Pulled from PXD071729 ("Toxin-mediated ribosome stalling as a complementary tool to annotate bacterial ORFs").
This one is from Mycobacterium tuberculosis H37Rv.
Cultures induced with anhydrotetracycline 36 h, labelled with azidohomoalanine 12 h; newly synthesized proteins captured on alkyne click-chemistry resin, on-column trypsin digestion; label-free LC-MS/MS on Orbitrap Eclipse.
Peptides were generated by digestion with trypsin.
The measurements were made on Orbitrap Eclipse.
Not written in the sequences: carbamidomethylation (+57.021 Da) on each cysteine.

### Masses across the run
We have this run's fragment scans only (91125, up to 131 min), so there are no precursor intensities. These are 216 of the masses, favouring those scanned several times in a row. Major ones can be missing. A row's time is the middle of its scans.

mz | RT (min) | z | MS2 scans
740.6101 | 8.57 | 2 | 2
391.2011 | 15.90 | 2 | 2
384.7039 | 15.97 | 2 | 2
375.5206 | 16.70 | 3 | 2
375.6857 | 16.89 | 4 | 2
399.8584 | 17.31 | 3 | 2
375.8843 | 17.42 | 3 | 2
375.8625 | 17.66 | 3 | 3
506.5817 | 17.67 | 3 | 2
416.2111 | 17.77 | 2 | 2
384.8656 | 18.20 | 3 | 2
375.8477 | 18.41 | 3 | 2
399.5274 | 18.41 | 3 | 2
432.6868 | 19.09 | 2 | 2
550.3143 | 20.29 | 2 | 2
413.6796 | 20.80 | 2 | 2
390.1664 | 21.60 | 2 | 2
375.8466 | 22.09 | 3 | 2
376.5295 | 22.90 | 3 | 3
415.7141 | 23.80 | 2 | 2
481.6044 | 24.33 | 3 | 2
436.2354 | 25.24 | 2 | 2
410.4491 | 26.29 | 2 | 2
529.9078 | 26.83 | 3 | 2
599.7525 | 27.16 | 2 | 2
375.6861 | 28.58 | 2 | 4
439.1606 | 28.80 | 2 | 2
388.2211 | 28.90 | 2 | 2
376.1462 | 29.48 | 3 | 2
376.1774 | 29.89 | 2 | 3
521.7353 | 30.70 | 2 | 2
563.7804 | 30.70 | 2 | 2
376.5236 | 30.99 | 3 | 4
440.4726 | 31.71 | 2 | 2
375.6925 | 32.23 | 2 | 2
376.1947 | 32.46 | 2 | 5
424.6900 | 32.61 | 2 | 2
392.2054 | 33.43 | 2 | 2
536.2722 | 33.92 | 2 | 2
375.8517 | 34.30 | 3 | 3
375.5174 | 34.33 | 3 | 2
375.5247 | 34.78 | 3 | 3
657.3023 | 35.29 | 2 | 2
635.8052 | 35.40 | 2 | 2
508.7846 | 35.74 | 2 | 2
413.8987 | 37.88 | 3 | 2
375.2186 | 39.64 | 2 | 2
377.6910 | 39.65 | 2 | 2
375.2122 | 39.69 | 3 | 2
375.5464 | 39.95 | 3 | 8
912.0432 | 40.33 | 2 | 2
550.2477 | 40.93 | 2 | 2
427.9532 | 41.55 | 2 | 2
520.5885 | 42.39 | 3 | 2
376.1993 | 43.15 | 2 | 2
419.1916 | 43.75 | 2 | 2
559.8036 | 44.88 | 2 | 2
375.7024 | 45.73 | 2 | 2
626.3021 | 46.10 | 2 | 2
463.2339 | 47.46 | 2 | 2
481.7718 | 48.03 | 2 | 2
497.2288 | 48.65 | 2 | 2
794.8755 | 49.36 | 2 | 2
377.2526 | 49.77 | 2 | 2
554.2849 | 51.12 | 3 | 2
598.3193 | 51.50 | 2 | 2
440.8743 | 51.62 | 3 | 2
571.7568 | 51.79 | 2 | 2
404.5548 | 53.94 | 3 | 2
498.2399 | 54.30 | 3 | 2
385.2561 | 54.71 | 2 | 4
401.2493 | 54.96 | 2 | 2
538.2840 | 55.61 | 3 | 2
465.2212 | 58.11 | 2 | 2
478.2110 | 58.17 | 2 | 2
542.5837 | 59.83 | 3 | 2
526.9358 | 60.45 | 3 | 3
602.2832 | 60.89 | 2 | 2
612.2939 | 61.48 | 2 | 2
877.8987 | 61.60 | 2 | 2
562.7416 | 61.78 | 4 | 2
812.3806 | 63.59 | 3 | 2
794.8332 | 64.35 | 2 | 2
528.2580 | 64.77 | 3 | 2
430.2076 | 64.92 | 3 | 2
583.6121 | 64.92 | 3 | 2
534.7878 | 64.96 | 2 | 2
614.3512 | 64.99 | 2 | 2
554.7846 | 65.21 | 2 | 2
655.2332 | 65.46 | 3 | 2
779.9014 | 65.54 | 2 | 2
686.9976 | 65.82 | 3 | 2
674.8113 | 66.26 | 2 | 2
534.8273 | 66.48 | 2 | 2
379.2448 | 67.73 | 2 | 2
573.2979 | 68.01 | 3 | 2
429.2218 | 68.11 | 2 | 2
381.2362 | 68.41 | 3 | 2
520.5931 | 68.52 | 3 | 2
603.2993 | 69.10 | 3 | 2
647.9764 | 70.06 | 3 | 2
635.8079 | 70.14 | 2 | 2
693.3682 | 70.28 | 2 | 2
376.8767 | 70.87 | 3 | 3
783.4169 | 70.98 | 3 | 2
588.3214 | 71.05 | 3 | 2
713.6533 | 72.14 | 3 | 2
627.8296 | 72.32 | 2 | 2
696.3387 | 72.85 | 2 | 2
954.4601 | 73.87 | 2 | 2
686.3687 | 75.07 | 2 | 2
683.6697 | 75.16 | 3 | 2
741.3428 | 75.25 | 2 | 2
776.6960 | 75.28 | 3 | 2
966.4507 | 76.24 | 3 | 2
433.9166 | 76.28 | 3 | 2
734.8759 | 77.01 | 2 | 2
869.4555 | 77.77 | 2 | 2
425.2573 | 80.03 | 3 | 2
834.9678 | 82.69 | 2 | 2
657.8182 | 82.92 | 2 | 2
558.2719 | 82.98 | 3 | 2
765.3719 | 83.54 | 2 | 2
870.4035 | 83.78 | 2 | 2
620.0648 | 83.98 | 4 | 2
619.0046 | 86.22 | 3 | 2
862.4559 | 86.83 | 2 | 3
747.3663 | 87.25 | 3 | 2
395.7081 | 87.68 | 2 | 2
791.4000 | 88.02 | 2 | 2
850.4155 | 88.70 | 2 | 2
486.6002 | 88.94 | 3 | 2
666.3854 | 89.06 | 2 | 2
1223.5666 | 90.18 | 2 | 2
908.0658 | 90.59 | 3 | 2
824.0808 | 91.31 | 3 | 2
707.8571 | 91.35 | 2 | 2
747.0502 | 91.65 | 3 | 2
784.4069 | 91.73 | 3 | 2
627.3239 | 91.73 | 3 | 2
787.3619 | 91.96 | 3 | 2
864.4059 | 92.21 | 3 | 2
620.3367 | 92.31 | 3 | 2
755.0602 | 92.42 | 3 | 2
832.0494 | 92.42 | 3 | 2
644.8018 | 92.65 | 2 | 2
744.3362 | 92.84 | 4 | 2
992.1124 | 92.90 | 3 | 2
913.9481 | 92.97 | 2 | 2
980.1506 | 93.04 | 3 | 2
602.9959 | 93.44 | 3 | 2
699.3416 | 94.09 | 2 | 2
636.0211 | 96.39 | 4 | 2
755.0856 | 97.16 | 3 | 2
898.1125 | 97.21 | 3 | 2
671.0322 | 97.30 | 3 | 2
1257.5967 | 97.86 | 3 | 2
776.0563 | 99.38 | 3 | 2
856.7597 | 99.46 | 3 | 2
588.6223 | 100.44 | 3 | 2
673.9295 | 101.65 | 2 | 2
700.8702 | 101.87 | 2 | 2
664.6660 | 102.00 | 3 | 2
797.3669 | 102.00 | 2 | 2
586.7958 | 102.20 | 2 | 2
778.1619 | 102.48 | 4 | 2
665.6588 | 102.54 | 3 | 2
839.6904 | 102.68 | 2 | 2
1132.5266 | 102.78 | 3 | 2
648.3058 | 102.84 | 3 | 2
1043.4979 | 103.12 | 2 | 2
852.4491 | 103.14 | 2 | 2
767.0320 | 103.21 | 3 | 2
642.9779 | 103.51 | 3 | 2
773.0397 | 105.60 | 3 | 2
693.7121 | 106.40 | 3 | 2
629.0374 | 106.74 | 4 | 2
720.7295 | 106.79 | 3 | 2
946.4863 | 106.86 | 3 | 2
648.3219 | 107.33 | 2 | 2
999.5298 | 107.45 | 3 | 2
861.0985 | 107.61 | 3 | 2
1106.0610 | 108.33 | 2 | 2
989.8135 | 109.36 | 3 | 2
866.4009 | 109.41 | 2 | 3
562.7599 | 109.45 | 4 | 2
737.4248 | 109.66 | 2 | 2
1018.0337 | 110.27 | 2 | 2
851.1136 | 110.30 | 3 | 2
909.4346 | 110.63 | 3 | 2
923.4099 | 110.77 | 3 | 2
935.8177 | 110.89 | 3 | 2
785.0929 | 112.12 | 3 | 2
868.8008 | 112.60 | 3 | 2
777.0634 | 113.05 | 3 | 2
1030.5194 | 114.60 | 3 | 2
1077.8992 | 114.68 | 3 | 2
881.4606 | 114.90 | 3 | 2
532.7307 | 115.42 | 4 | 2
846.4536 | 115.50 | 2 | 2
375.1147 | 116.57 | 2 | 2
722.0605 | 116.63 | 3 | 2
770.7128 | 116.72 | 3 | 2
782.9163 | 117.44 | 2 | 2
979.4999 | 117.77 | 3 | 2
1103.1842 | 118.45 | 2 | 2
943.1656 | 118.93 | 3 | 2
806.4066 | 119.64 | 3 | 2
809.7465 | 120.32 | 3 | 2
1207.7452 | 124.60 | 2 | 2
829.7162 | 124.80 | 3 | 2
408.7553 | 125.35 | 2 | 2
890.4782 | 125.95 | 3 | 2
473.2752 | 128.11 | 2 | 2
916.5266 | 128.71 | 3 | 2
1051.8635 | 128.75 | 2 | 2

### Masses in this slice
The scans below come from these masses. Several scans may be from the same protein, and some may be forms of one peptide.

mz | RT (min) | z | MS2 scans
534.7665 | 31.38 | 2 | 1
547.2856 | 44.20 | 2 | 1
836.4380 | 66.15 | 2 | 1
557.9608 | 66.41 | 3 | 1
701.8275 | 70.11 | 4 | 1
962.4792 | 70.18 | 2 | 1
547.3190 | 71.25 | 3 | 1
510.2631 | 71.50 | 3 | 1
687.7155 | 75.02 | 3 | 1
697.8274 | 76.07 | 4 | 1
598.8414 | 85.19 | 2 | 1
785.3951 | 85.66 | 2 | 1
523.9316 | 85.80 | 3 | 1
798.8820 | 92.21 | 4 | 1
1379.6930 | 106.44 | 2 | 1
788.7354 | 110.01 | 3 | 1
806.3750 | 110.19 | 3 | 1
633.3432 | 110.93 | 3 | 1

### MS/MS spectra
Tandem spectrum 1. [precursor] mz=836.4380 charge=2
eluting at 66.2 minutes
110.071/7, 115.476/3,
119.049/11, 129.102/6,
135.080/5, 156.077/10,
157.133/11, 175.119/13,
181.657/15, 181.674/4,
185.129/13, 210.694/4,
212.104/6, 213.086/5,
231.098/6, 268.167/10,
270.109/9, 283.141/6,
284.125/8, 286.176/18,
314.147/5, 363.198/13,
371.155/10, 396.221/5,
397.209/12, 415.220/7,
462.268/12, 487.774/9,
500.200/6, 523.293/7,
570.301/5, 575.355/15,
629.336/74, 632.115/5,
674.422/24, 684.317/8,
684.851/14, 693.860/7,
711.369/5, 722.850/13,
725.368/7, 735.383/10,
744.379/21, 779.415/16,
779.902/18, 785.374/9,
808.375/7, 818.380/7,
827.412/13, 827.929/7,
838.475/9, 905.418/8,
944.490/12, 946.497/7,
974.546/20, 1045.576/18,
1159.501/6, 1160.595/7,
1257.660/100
Explained peaks: H immonium (110.07) | a2 (157.13) | y1 (175.12) | b2 (185.13) | internal PD (213.09) | internal TE (231.10) | b3-18 (268.17) | internal PDA (284.13) | b3 (286.18) | y3 (363.20) | b4-18 (397.21) | b4 (415.22) | y4 (462.27) | y8^2 (487.77) | y9^2 (523.29) | y5 (575.36) | y11^2 (629.34) | y6 (674.42) | y12-18^2 (684.85) | y12^2 (693.86) | y13-18^2 (735.38) | y13^2 (744.38) | y14^2 (779.90) | parent-17^2 (827.93) | y8 (974.55) | y9 (1045.58) | y10 (1160.60) | y11 (1257.66)
Sequences that fit:
1) LATEPDAHYVLVSTR - 99%

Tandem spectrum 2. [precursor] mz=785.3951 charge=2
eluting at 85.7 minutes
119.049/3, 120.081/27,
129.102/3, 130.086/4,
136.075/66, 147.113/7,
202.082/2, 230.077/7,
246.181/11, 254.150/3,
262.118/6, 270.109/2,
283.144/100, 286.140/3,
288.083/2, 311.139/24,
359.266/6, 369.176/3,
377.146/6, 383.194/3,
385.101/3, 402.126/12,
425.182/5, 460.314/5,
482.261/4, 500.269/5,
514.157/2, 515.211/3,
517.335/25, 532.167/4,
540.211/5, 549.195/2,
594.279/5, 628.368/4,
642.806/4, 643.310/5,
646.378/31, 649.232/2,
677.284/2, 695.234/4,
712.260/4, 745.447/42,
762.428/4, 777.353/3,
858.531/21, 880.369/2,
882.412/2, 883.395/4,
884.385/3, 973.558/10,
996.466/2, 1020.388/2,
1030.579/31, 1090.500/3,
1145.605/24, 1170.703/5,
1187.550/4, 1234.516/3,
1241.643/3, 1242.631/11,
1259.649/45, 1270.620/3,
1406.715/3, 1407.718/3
Explained peaks: F immonium (120.08) | y1-18 (129.10) | y1-17 (130.09) | Y immonium (136.08) | y1 (147.11) | internal ND-28 (202.08) | internal ND (230.08) | y2 (246.18) | internal FN (262.12) | a2 (283.14) | internal DGD (288.08) | b2 (311.14) | y3 (359.27) | internal FND (377.15) | internal NDGD (402.13) | b3 (425.18) | y4 (460.31) | y5 (517.34) | b4 (540.21) | y6-18 (628.37) | y6 (646.38) | b6-17 (695.23) | b6 (712.26) | y7 (745.45) | y8 (858.53) | y9 (973.56) | y10 (1030.58) | y11 (1145.61) | y12-18 (1241.64) | y12-17 (1242.63) | y12 (1259.65) | y13 (1406.72) | y13 iso1 (1407.72)
Sequences that fit:
1) YFNDGDIVEGTIVK - 99%
Probably mixed in: GDLPPPLPDDCFAR, 2+, precursor 785.37. Ions: b3 (286.14) | b4 (383.19) | y7 (880.37) | y9 (1090.50) | y10 (1187.55)

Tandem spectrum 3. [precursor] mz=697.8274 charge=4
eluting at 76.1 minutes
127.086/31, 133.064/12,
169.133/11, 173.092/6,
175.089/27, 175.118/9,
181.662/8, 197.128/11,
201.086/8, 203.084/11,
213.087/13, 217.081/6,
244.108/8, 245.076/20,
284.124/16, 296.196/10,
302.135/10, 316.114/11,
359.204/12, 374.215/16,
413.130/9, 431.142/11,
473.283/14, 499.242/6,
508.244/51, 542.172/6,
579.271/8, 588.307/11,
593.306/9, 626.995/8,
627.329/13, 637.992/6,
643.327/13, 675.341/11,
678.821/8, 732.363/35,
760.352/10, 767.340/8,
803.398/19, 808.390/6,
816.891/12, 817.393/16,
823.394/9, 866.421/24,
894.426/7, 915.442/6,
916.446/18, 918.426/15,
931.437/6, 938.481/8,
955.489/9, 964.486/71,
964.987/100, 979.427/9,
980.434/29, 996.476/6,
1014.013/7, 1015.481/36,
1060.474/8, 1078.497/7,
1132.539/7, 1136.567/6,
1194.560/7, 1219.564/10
Explained peaks: a2 (175.09) | y1 (175.12) | b2 (203.08) | internal ATE-18 (284.12) | internal VPV (296.20) | internal ATE (302.14) | internal EDA (316.11) | y3 (359.20) | internal EDAD (431.14) | y5 (593.31) | y17^3 (643.33) | y12^2 (678.82) | y13^2 (760.35) | y14-17^2 (808.39) | y14^2 (816.89) | y14^2 iso1 (817.39) | y7 (823.39) | y15^2 (866.42) | y8 (894.43) | y17-18^2 (955.49) | y17^2 (964.49) | y17^2 iso1 (964.99) | y18^2 (1014.01) | y10 (1132.54) | y11 (1219.56)
Sequences that fit:
1) AMEDADEVPVVIYHSHTATEAYPSR - 99%
Probably mixed in: GWGSTM[+15.9949]VLTEPDAGSDVGAAR, 3+, precursor 698.33. Ions: b2 (244.11) | y4 (374.22) | y5 (473.28) | y6 (588.31) | y7 (675.34) | y8 (732.36) | y9 (803.40) | y10 (918.43) | y11 (1015.48)

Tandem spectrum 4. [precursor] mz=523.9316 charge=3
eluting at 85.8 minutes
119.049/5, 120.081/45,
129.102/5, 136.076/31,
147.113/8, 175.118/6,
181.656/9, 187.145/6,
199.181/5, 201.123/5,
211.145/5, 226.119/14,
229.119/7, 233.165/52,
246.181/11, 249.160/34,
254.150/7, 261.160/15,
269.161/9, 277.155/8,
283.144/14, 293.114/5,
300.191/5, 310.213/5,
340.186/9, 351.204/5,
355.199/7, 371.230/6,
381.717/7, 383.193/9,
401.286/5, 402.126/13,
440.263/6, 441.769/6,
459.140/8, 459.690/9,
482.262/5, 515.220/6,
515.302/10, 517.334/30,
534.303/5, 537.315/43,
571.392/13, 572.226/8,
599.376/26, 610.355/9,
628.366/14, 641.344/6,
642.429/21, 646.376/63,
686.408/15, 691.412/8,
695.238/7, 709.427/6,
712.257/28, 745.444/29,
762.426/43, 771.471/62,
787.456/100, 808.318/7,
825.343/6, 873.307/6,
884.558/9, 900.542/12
Same neutral mass as scan 2, in a different charge state and at about the same time. Recurring here: that scan's b6, y1, y2, y5, y6 and y7.
Explained peaks: F immonium (120.08) | y1-18 (129.10) | Y immonium (136.08) | y1 (147.11) | y2 (246.18) | a2 (283.14) | internal GTIV (371.23) | internal NDGD (402.13) | y5 (517.33) | y6-18 (628.37) | y6 (646.38) | b6 (712.26) | y7 (745.44) | b7-17 (808.32) | b7 (825.34)
Sequences that fit:
1) YFNDGDIVEGTIVK - 90%
Probably mixed in: FLTSPIEIK, 2+, precursor 524.31. Ions: b2 (261.16) | y5 (599.38) | y6 (686.41) | y7 (787.46) | y8 (900.54)

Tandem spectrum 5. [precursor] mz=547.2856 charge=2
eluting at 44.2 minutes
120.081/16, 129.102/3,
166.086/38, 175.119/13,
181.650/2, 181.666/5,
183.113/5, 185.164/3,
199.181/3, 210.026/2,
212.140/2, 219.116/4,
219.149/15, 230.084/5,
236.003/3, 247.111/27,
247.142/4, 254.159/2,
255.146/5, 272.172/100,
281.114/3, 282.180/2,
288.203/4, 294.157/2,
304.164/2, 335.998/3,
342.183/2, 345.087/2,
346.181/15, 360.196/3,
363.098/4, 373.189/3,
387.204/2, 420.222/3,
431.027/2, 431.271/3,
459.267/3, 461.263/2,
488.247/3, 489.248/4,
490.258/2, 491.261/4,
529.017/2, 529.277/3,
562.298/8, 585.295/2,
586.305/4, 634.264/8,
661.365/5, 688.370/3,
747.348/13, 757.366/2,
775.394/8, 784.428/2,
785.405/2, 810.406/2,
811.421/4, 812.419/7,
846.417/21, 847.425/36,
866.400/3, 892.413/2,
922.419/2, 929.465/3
Explained peaks: F immonium (120.08) | y1 (175.12) | a2 (219.15) | b2 (247.14) | b3 (304.16) | y4 (420.22) | y5 (491.26) | y6 (562.30) | b6-18 (585.30) | y7 (661.37) | y9 (847.43) | y10-17 (929.47)
Sequences that fit:
1) FVGEVAASSAR - 99%
Probably mixed in: VM[+15.9949]VICSDPR, 2+, precursor 546.76. Ions: b2 (247.11) | y2 (272.17) | b3 (346.18) | b4 (459.27) | y5 (634.26) | y6 (747.35) | y7 (846.42)

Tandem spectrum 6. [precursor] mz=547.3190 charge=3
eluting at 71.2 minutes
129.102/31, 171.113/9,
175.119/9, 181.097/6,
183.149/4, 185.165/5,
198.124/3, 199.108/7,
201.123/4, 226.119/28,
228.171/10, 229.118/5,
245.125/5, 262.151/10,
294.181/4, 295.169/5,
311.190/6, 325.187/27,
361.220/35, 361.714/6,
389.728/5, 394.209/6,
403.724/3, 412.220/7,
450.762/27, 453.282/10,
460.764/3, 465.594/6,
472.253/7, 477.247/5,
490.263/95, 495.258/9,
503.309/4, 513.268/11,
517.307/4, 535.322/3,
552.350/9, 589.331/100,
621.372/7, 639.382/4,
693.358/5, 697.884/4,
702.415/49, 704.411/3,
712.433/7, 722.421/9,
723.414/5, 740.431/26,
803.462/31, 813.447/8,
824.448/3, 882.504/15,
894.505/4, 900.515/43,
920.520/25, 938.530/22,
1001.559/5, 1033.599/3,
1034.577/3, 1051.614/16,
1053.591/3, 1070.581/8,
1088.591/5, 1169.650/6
Explained peaks: internal TP-28 (171.11) | y1 (175.12) | internal TP-18 (181.10) | internal PQ-28 (198.12) | internal TP (199.11) | internal VE-28 (201.12) | internal PQ (226.12) | b2 (228.17) | internal VE (229.12) | y2-17 (245.13) | y2 (262.15) | y5^2 (295.17) | b6-18^2 (311.19) | internal VPQ (325.19) | y3 (361.22) | b7-18^2 (361.71) | internal PQVS (412.22) | y8^2 (450.76) | b4 (453.28) | b9-18^2 (460.76) | y4-18 (472.25) | y4 (490.26) | internal PQVST (513.27) | b10-18^2 (517.31) | b5-17 (535.32) | b5 (552.35) | y5 (589.33) | b6-18 (621.37) | b6 (639.38) | y13-18^2 (697.88) | y6 (702.42) | a7 (712.43) | b7-18 (722.42) | b7 (740.43) | y7 (803.46) | y8-18 (882.50) | y8 (900.52) | b9-18 (920.52) | b9 (938.53) | y9 (1001.56) | b10-18 (1033.60) | b10 (1051.61) | y10-18 (1070.58) | y10 (1088.59) | y11-18 (1169.65)
Sequences that fit:
1) KVPQVSTPTLVEVSR - 99%

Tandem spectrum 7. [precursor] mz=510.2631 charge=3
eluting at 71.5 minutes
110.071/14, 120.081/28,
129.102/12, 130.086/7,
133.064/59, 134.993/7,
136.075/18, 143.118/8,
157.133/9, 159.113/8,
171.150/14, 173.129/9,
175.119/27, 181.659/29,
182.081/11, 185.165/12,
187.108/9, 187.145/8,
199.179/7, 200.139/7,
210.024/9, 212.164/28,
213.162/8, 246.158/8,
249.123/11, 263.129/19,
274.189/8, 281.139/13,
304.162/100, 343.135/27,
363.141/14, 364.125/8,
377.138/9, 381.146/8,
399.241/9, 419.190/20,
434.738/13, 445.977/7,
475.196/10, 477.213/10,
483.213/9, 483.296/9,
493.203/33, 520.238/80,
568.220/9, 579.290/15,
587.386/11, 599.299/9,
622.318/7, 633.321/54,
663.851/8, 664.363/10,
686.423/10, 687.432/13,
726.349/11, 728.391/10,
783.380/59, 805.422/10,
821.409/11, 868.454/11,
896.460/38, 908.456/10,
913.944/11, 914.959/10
Explained peaks: H immonium (110.07) | F immonium (120.08) | a2 (171.15) | y1 (175.12) | b5-18^2 (281.14) | y2 (304.16) | y3 (419.19) | y4 (520.24) | b5 (579.29) | y5 (633.32) | b6 (726.35) | y6-18 (728.39) | b7 (783.38) | b8 (896.46)
Sequences that fit:
1) VVQHDFGLLTDER - 99%

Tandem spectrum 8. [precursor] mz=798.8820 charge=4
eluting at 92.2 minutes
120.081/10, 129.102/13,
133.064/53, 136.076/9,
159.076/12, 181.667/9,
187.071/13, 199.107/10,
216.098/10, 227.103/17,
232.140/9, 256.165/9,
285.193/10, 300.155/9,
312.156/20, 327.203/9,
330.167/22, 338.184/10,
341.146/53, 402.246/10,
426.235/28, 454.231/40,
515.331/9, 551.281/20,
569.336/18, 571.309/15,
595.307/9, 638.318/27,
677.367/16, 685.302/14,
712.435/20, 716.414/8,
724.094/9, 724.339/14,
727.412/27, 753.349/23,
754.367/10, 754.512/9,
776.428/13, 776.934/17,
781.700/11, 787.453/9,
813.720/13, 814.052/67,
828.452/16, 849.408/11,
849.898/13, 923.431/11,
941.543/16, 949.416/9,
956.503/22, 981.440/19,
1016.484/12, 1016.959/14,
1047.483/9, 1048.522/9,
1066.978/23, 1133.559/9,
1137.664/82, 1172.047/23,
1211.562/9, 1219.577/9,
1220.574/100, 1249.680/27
Explained peaks: F immonium (120.08) | y1-18 (129.10) | Y immonium (136.08) | a2 (159.08) | b2 (187.07) | b3 (300.16) | y3-17 (330.17) | internal PEN (341.15) | internal IPEN (454.23) | internal PENLP (551.28) | internal PPLTAD (595.31) | y5 (638.32) | y25^4 (724.09) | y25^4 iso1 (724.34) | y6 (753.35) | y20^3 (781.70) | b22^3 (814.05) | y14^2 (849.90) | y15^2 (923.43) | y18^2 (1066.98) | y20^2 (1172.05) | b22-18^2 (1211.56) | b22^2 (1220.57)
Sequences that fit:
1) DAIPENLPPLTADFAEDKDVCKN[+0.9840]YQEAK - 85%

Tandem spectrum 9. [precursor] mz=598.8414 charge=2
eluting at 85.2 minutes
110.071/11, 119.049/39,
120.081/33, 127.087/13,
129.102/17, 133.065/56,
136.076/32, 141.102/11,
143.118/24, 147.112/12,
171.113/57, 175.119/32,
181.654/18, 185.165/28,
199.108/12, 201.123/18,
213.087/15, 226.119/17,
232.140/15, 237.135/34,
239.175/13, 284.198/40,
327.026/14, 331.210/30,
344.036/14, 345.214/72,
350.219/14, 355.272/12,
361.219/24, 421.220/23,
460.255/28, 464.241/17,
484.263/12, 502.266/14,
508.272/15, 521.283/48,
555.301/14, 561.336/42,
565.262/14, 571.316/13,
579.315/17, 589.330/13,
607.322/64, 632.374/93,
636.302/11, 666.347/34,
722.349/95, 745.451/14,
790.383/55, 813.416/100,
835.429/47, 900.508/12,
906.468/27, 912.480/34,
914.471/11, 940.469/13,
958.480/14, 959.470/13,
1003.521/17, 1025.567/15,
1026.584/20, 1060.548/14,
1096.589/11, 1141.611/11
Explained peaks: no assignments
Sequences that fit: unknown
A peptide near this m/z would explain some peaks: VHIGNPDGPALDFEVGR, 3+, precursor 598.30. Ions: y1 (175.12) | y2 (232.14) | b2 (237.14) | y3 (331.21) | b3 (350.22) | b5 (521.28) | y5 (607.32) | y6 (722.35) | b8 (790.38) | y7 (835.43) | y8 (906.47) | b10 (958.48) | y9 (1003.52) | y10 (1060.55)

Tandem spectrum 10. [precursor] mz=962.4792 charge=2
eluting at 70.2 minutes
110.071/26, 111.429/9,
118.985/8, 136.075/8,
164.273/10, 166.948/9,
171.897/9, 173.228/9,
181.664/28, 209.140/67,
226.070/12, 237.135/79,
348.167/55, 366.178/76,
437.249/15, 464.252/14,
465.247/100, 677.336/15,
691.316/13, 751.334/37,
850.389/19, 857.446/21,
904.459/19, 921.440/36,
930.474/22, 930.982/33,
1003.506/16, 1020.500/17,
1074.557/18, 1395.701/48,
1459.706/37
Explained peaks: H immonium (110.07) | a2 (209.14) | b2 (237.14) | b3-18 (348.17) | b3 (366.18) | a4 (437.25) | y4 (464.25) | b4 (465.25) | b6 (677.34) | y7 (751.33) | y8 (850.39) | b8 (904.46) | y9 (921.44) | parent-64^2 (930.47) | parent-64^2 iso1 (930.98) | b9 (1003.51) | y10 (1020.50) | b10 (1074.56) | y14 (1459.71)
Sequences that fit:
1) HVEVPDQVVAVGDDAM[+15.9949]VK - 99%

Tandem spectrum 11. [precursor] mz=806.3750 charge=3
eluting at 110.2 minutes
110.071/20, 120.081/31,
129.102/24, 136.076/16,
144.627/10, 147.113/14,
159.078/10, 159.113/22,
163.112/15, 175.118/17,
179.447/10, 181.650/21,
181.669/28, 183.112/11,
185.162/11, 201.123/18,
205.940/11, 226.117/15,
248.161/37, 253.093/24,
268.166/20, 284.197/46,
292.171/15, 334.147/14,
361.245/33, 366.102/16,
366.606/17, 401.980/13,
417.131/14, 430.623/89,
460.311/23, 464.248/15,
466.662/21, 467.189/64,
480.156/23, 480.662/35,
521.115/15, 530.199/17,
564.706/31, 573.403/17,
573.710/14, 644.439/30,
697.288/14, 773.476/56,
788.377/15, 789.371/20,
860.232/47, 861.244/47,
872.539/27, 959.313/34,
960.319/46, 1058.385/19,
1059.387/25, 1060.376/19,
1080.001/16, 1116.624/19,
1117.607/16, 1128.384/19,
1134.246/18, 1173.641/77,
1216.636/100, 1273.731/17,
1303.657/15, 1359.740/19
Explained peaks: H immonium (110.07) | y1-18 (129.10) | y1 (147.11) | y2 (248.16) | b2 (253.09) | internal ALV (284.20) | b3-18 (334.15) | y3 (361.25) | b7^2 (430.62) | y4 (460.31) | b4 (467.19) | b8^2 (480.16) | y5 (573.40) | y6 (644.44) | y7 (773.48) | b7 (860.23) | y8 (872.54) | b8 (959.31) | b9 (1058.39) | b9 iso1 (1059.39) | y10 (1116.62) | b10-17 (1128.38) | y11 (1173.64) | y13 (1359.74)
Sequences that fit:
1) HDVDPNEVVSVGDEVEALVLTK with an iron(III) ion in place of three protons (+52.911 Da); the site is not settled - 90%

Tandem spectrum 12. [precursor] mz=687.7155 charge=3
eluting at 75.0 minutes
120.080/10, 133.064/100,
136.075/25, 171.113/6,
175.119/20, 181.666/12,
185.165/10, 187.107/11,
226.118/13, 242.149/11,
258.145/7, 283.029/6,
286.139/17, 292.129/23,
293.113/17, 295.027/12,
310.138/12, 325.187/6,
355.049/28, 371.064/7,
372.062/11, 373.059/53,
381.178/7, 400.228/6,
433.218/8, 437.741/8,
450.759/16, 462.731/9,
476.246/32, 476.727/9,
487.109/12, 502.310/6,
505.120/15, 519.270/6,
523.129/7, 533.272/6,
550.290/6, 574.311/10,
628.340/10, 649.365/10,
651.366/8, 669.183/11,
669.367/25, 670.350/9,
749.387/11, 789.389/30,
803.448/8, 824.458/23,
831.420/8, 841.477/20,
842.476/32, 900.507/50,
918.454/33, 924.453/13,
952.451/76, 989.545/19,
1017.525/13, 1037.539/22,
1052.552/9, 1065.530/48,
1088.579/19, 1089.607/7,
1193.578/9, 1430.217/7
Explained peaks: no assignments
Sequences that fit: no confident match

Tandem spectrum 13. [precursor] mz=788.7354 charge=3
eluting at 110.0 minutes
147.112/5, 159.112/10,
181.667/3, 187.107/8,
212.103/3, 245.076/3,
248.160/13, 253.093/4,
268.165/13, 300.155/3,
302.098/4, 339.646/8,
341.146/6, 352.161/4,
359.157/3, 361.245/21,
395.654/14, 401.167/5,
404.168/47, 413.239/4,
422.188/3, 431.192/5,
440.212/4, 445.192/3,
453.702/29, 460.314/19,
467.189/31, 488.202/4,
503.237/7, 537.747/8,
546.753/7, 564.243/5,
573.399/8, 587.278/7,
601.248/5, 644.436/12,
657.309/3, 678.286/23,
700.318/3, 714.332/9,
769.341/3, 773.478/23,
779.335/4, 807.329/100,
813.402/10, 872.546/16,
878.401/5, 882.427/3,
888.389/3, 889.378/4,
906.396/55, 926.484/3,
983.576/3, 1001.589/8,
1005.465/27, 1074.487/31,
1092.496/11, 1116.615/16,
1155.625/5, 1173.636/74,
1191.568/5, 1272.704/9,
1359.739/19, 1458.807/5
Against scan 11, this peptide measures about 52.92 Da lighter. The peaks in common include that scan's y4, y5, y6, y7, y8, y10, y11 and y13. Shifted by that mass, divided by the ion's charge: that scan's b7 to 807.33, b7^2 to 404.17, b8 to 906.40, b8^2 to 453.70, b9 to 1005.47.
Explained peaks: y1 (147.11) | internal VS-28 (159.11) | internal VS (187.11) | internal PN (212.10) | internal DE (245.08) | y2 (248.16) | b2 (253.09) | internal VEA (300.16) | internal GDE (302.10) | b6^2 (339.65) | internal PNE (341.15) | b3 (352.16) | internal SVGD (359.16) | y3 (361.25) | b7-17^2 (395.65) | internal VGDE (401.17) | b7^2 (404.17) | internal VEAL (413.24) | internal PNEV (440.21) | b8-17^2 (445.19) | b8^2 (453.70) | y4 (460.31) | b4 (467.19) | b9^2 (503.24) | b10-18^2 (537.75) | b10^2 (546.75) | b5 (564.24) | y5 (573.40) | b11-18^2 (587.28) | y6 (644.44) | b6 (678.29) | y7 (773.48) | a7 (779.34) | b7 (807.33) | y8 (872.55) | a8 (878.40) | b8-18 (888.39) | b8-17 (889.38) | b8 (906.40) | y9-18 (983.58) | y9 (1001.59) | b9 (1005.47) | b10-18 (1074.49) | b10 (1092.50) | y10 (1116.62) | y11-18 (1155.63) | y11 (1173.64) | b11 (1191.57) | y12 (1272.70) | y13 (1359.74) | y14 (1458.81)
Sequences that fit:
1) HDVDPNEVVSVGDEVEALVLTK - 99%

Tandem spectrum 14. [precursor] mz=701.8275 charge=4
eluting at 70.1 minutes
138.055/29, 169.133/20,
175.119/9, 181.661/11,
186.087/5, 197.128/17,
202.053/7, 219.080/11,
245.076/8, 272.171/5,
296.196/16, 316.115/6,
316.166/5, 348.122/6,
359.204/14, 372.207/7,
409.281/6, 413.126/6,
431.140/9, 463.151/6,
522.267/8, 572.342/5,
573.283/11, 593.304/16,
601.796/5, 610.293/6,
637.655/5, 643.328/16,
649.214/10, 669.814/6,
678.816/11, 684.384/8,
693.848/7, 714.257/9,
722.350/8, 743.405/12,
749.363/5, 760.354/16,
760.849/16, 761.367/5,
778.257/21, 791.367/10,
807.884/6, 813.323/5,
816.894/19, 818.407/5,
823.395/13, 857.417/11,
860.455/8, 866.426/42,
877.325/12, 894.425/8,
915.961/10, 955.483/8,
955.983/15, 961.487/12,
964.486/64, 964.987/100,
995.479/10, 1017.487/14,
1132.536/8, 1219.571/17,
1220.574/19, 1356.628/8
Compared with scan 3, this peptide measures about 16.00 Da heavier. Recurring here: scan 3's y10, y11, y12^2, y13^2, y14^2, y15^2, y17^2 and y17^3. Shifted by that mass: scan 3's b2 to 219.08.
Explained peaks: internal VP-28 (169.13) | y1 (175.12) | internal VP (197.13) | b2 (219.08) | internal ED (245.08) | internal VPV (296.20) | internal EDA (316.12) | b3 (348.12) | y3 (359.20) | internal PVVI (409.28) | internal EDAD (431.14) | b4 (463.15) | y4 (522.27) | internal PVVIY (572.34) | y5 (593.30) | y11^2 (610.29) | y17^3 (643.33) | b6 (649.21) | y12-18^2 (669.81) | y12^2 (678.82) | b7-64 (714.26) | y6 (722.35) | y13^2 (760.35) | y13^2 iso1 (760.85) | b7 (778.26) | y14-18^2 (807.88) | b8-64 (813.32) | y14^2 (816.89) | y7 (823.40) | y15-18^2 (857.42) | y15^2 (866.43) | b8 (877.33) | y8 (894.43) | y16^2 (915.96) | y17-18^2 (955.48) | y17-18^2 iso1 (955.98) | y17^2 (964.49) | y17^2 iso1 (964.99) | y9 (995.48) | y10 (1132.54) | y11 (1219.57) | y22-17^2 (1220.57) | y12 (1356.63)
Sequences that fit:
1) AM[+15.9949]EDADEVPVVIYHSHTATEAYPSR - 99%

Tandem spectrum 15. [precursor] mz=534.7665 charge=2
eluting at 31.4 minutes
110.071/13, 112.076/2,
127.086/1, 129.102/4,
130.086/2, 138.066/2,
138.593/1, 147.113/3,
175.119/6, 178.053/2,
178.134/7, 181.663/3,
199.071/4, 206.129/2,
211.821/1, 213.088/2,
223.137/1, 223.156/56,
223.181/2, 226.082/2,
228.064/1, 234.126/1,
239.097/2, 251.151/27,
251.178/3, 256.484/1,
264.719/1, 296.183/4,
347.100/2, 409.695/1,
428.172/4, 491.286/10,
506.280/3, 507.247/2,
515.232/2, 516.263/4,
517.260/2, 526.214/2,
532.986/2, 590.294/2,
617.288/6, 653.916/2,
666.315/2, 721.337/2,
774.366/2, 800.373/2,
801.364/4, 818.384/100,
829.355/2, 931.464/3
Explained peaks: H immonium (110.07) | y1 (175.12) | a2 (223.16) | b2 (251.15) | y7^2 (409.70) | internal PMTNA (515.23) | y5 (590.29) | y6 (721.34) | y7-18 (800.37) | y7-17 (801.36) | y7 (818.38) | y8 (931.46)
Sequences that fit:
1) HIPMTNAER - 99%

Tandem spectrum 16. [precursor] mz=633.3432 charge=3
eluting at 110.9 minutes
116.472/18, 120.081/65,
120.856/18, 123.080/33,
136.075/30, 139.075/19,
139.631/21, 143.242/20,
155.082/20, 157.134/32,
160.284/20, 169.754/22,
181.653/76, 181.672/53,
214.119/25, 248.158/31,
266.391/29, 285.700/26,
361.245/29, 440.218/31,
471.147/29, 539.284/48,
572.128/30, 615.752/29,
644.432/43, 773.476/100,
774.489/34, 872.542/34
Relative to scan 13, this peptide measures about 466.18 Da lighter. Recurring here: that scan's y2, y3, y6, y7 and y8. Shifted by that mass: scan 13's b8 to 440.22 (b4 here), b9 to 539.28 (b5 here).
Explained peaks: y2 (248.16) | y3 (361.25) | b4 (440.22) | b5 (539.28) | y6 (644.43) | y7 (773.48) | y8 (872.54)
Sequences that fit:
1) PNEVVSVGDEVEALVLTK - 90%

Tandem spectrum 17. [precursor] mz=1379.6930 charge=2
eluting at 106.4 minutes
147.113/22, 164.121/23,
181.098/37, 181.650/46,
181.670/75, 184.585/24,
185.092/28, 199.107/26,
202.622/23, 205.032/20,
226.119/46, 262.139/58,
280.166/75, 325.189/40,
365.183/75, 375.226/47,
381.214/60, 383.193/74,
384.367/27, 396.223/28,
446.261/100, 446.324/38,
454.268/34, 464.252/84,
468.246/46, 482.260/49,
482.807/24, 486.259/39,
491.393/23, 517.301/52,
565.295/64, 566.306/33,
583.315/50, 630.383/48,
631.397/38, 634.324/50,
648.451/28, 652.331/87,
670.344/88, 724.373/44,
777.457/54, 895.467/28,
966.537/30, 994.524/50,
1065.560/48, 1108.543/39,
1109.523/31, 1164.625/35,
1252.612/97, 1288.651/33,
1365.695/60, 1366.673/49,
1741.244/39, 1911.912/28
Explained peaks: y1 (147.11) | internal PT-18 (181.10) | b2 (185.09) | internal PT (199.11) | internal PQ (226.12) | y2 (262.14) | internal PQV (325.19) | b4-18 (365.18) | y3 (375.23) | b4 (383.19) | internal PQVA (396.22) | y4 (446.26) | a5 (454.27) | b5-18 (464.25) | b5 (482.26) | internal PTVTS (486.26) | y5 (517.30) | b6-18 (565.30) | b6 (583.32) | y6 (630.38) | b7-18 (652.33) | b7 (670.34) | y7 (777.46) | b9 (895.47) | b10 (994.52) | b11 (1065.56) | y10 (1108.54) | b12 (1164.63) | y12 (1252.61) | y13 (1365.70)
Sequences that fit:
1) PSPTVTSPQVAVNDIGSSEDFLAAIDK - 99%

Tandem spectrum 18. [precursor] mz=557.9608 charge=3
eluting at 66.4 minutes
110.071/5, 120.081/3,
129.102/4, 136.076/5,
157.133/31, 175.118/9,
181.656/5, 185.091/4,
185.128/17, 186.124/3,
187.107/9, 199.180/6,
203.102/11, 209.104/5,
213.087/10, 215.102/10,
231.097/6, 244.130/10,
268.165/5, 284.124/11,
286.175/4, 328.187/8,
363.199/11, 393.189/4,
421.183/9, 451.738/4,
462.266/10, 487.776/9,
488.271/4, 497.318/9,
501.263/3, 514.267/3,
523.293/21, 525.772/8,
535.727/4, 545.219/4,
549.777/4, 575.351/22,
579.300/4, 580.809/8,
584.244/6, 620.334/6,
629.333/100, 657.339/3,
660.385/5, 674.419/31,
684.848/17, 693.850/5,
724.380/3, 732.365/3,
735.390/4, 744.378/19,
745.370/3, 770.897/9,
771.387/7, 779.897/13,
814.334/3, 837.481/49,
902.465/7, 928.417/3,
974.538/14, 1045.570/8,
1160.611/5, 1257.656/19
The same neutral mass as scan 1, at another charge and at about the same time. Shared peaks include that scan's y9, y9^2, y10, y11, y11^2, y12^2, y13^2 and y14^2.
Explained peaks: H immonium (110.07) | Y immonium (136.08) | a2 (157.13) | y1 (175.12) | internal PD-28 (185.09) | b2 (185.13) | internal VS (187.11) | internal TE-28 (203.10) | internal AH (209.10) | internal PD (213.09) | internal TE (231.10) | b3-18 (268.17) | internal PDA (284.12) | b3 (286.18) | y3 (363.20) | internal PDAH (421.18) | y4 (462.27) | y8^2 (487.78) | y9^2 (523.29) | y5 (575.35) | y10^2 (580.81) | internal PDAHY (584.24) | y11-18^2 (620.33) | y11^2 (629.33) | y6 (674.42) | y12-18^2 (684.85) | y12^2 (693.85) | y13^2 (744.38) | y14-18^2 (770.90) | y14-17^2 (771.39) | y14^2 (779.90) | y7 (837.48) | y8 (974.54) | y9 (1045.57) | y10 (1160.61) | y11 (1257.66)
Sequences that fit:
1) LATEPDAHYVLVSTR - 99%

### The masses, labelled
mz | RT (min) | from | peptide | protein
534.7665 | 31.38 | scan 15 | HIPMTNAER | mec
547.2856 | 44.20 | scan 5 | FVGEVAASSAR | mtnN
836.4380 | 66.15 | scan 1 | LATEPDAHYVLVSTR | mec
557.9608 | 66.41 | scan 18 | LATEPDAHYVLVSTR | mec
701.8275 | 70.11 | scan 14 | AM[+15.9949]EDADEVPVVIYHSHTATEAYPSR | mec
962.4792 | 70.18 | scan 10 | HVEVPDQVVAVGDDAM[+15.9949]VK | rpsA
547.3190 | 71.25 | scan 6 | KVPQVSTPTLVEVSR | ALB of Bos taurus, a contaminant
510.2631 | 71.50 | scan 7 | VVQHDFGLLTDER | mtnN
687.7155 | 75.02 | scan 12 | unknown | -
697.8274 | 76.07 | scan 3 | AMEDADEVPVVIYHSHTATEAYPSR | mec
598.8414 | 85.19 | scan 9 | unknown | -
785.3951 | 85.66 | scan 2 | YFNDGDIVEGTIVK | rpsA
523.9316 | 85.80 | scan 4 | YFNDGDIVEGTIVK | rpsA
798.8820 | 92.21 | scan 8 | DAIPENLPPLTADFAEDKDVCKN[+0.9840]YQEAK | ALB of Bos taurus, a contaminant
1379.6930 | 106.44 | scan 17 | PSPTVTSPQVAVNDIGSSEDFLAAIDK | rpsA
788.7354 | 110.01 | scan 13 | HDVDPNEVVSVGDEVEALVLTK | rpsA
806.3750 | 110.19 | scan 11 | HDVDPNEVVSVGDEVEALVLTK with an iron(III) ion in place of three protons (+52.911 Da) (unlocalised) | rpsA
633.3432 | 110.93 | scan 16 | PNEVVSVGDEVEALVLTK | rpsA

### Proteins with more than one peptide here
- Scans 1, 3, 14, 15 and 18: 3 peptides of CysO-cysteine peptidase (mec, P9WHS1). These scans cover residues 49-57, 75-99 and 104-118 of its 146 residues.
- Scans 2, 4, 10, 11, 13, 16 and 17: 5 peptides of Small ribosomal subunit protein bS1 (rpsA, P9WH43). These scans cover residues 2-28, 32-45, 72-93 and 330-347 of its 481 residues.
- Scans 5 and 7: 2 peptides of 5'-methylthioadenosine/S-adenosylhomocysteine nucleosidase (mtnN, P9WJM3). These scans cover residues 97-109 and 233-243 of its 255 residues.
- Scans 6 and 8: 2 peptides of Albumin (ALB, P02769, Bos taurus), a common contaminant. These scans cover residues 319-346 and 437-451 of its 607 residues.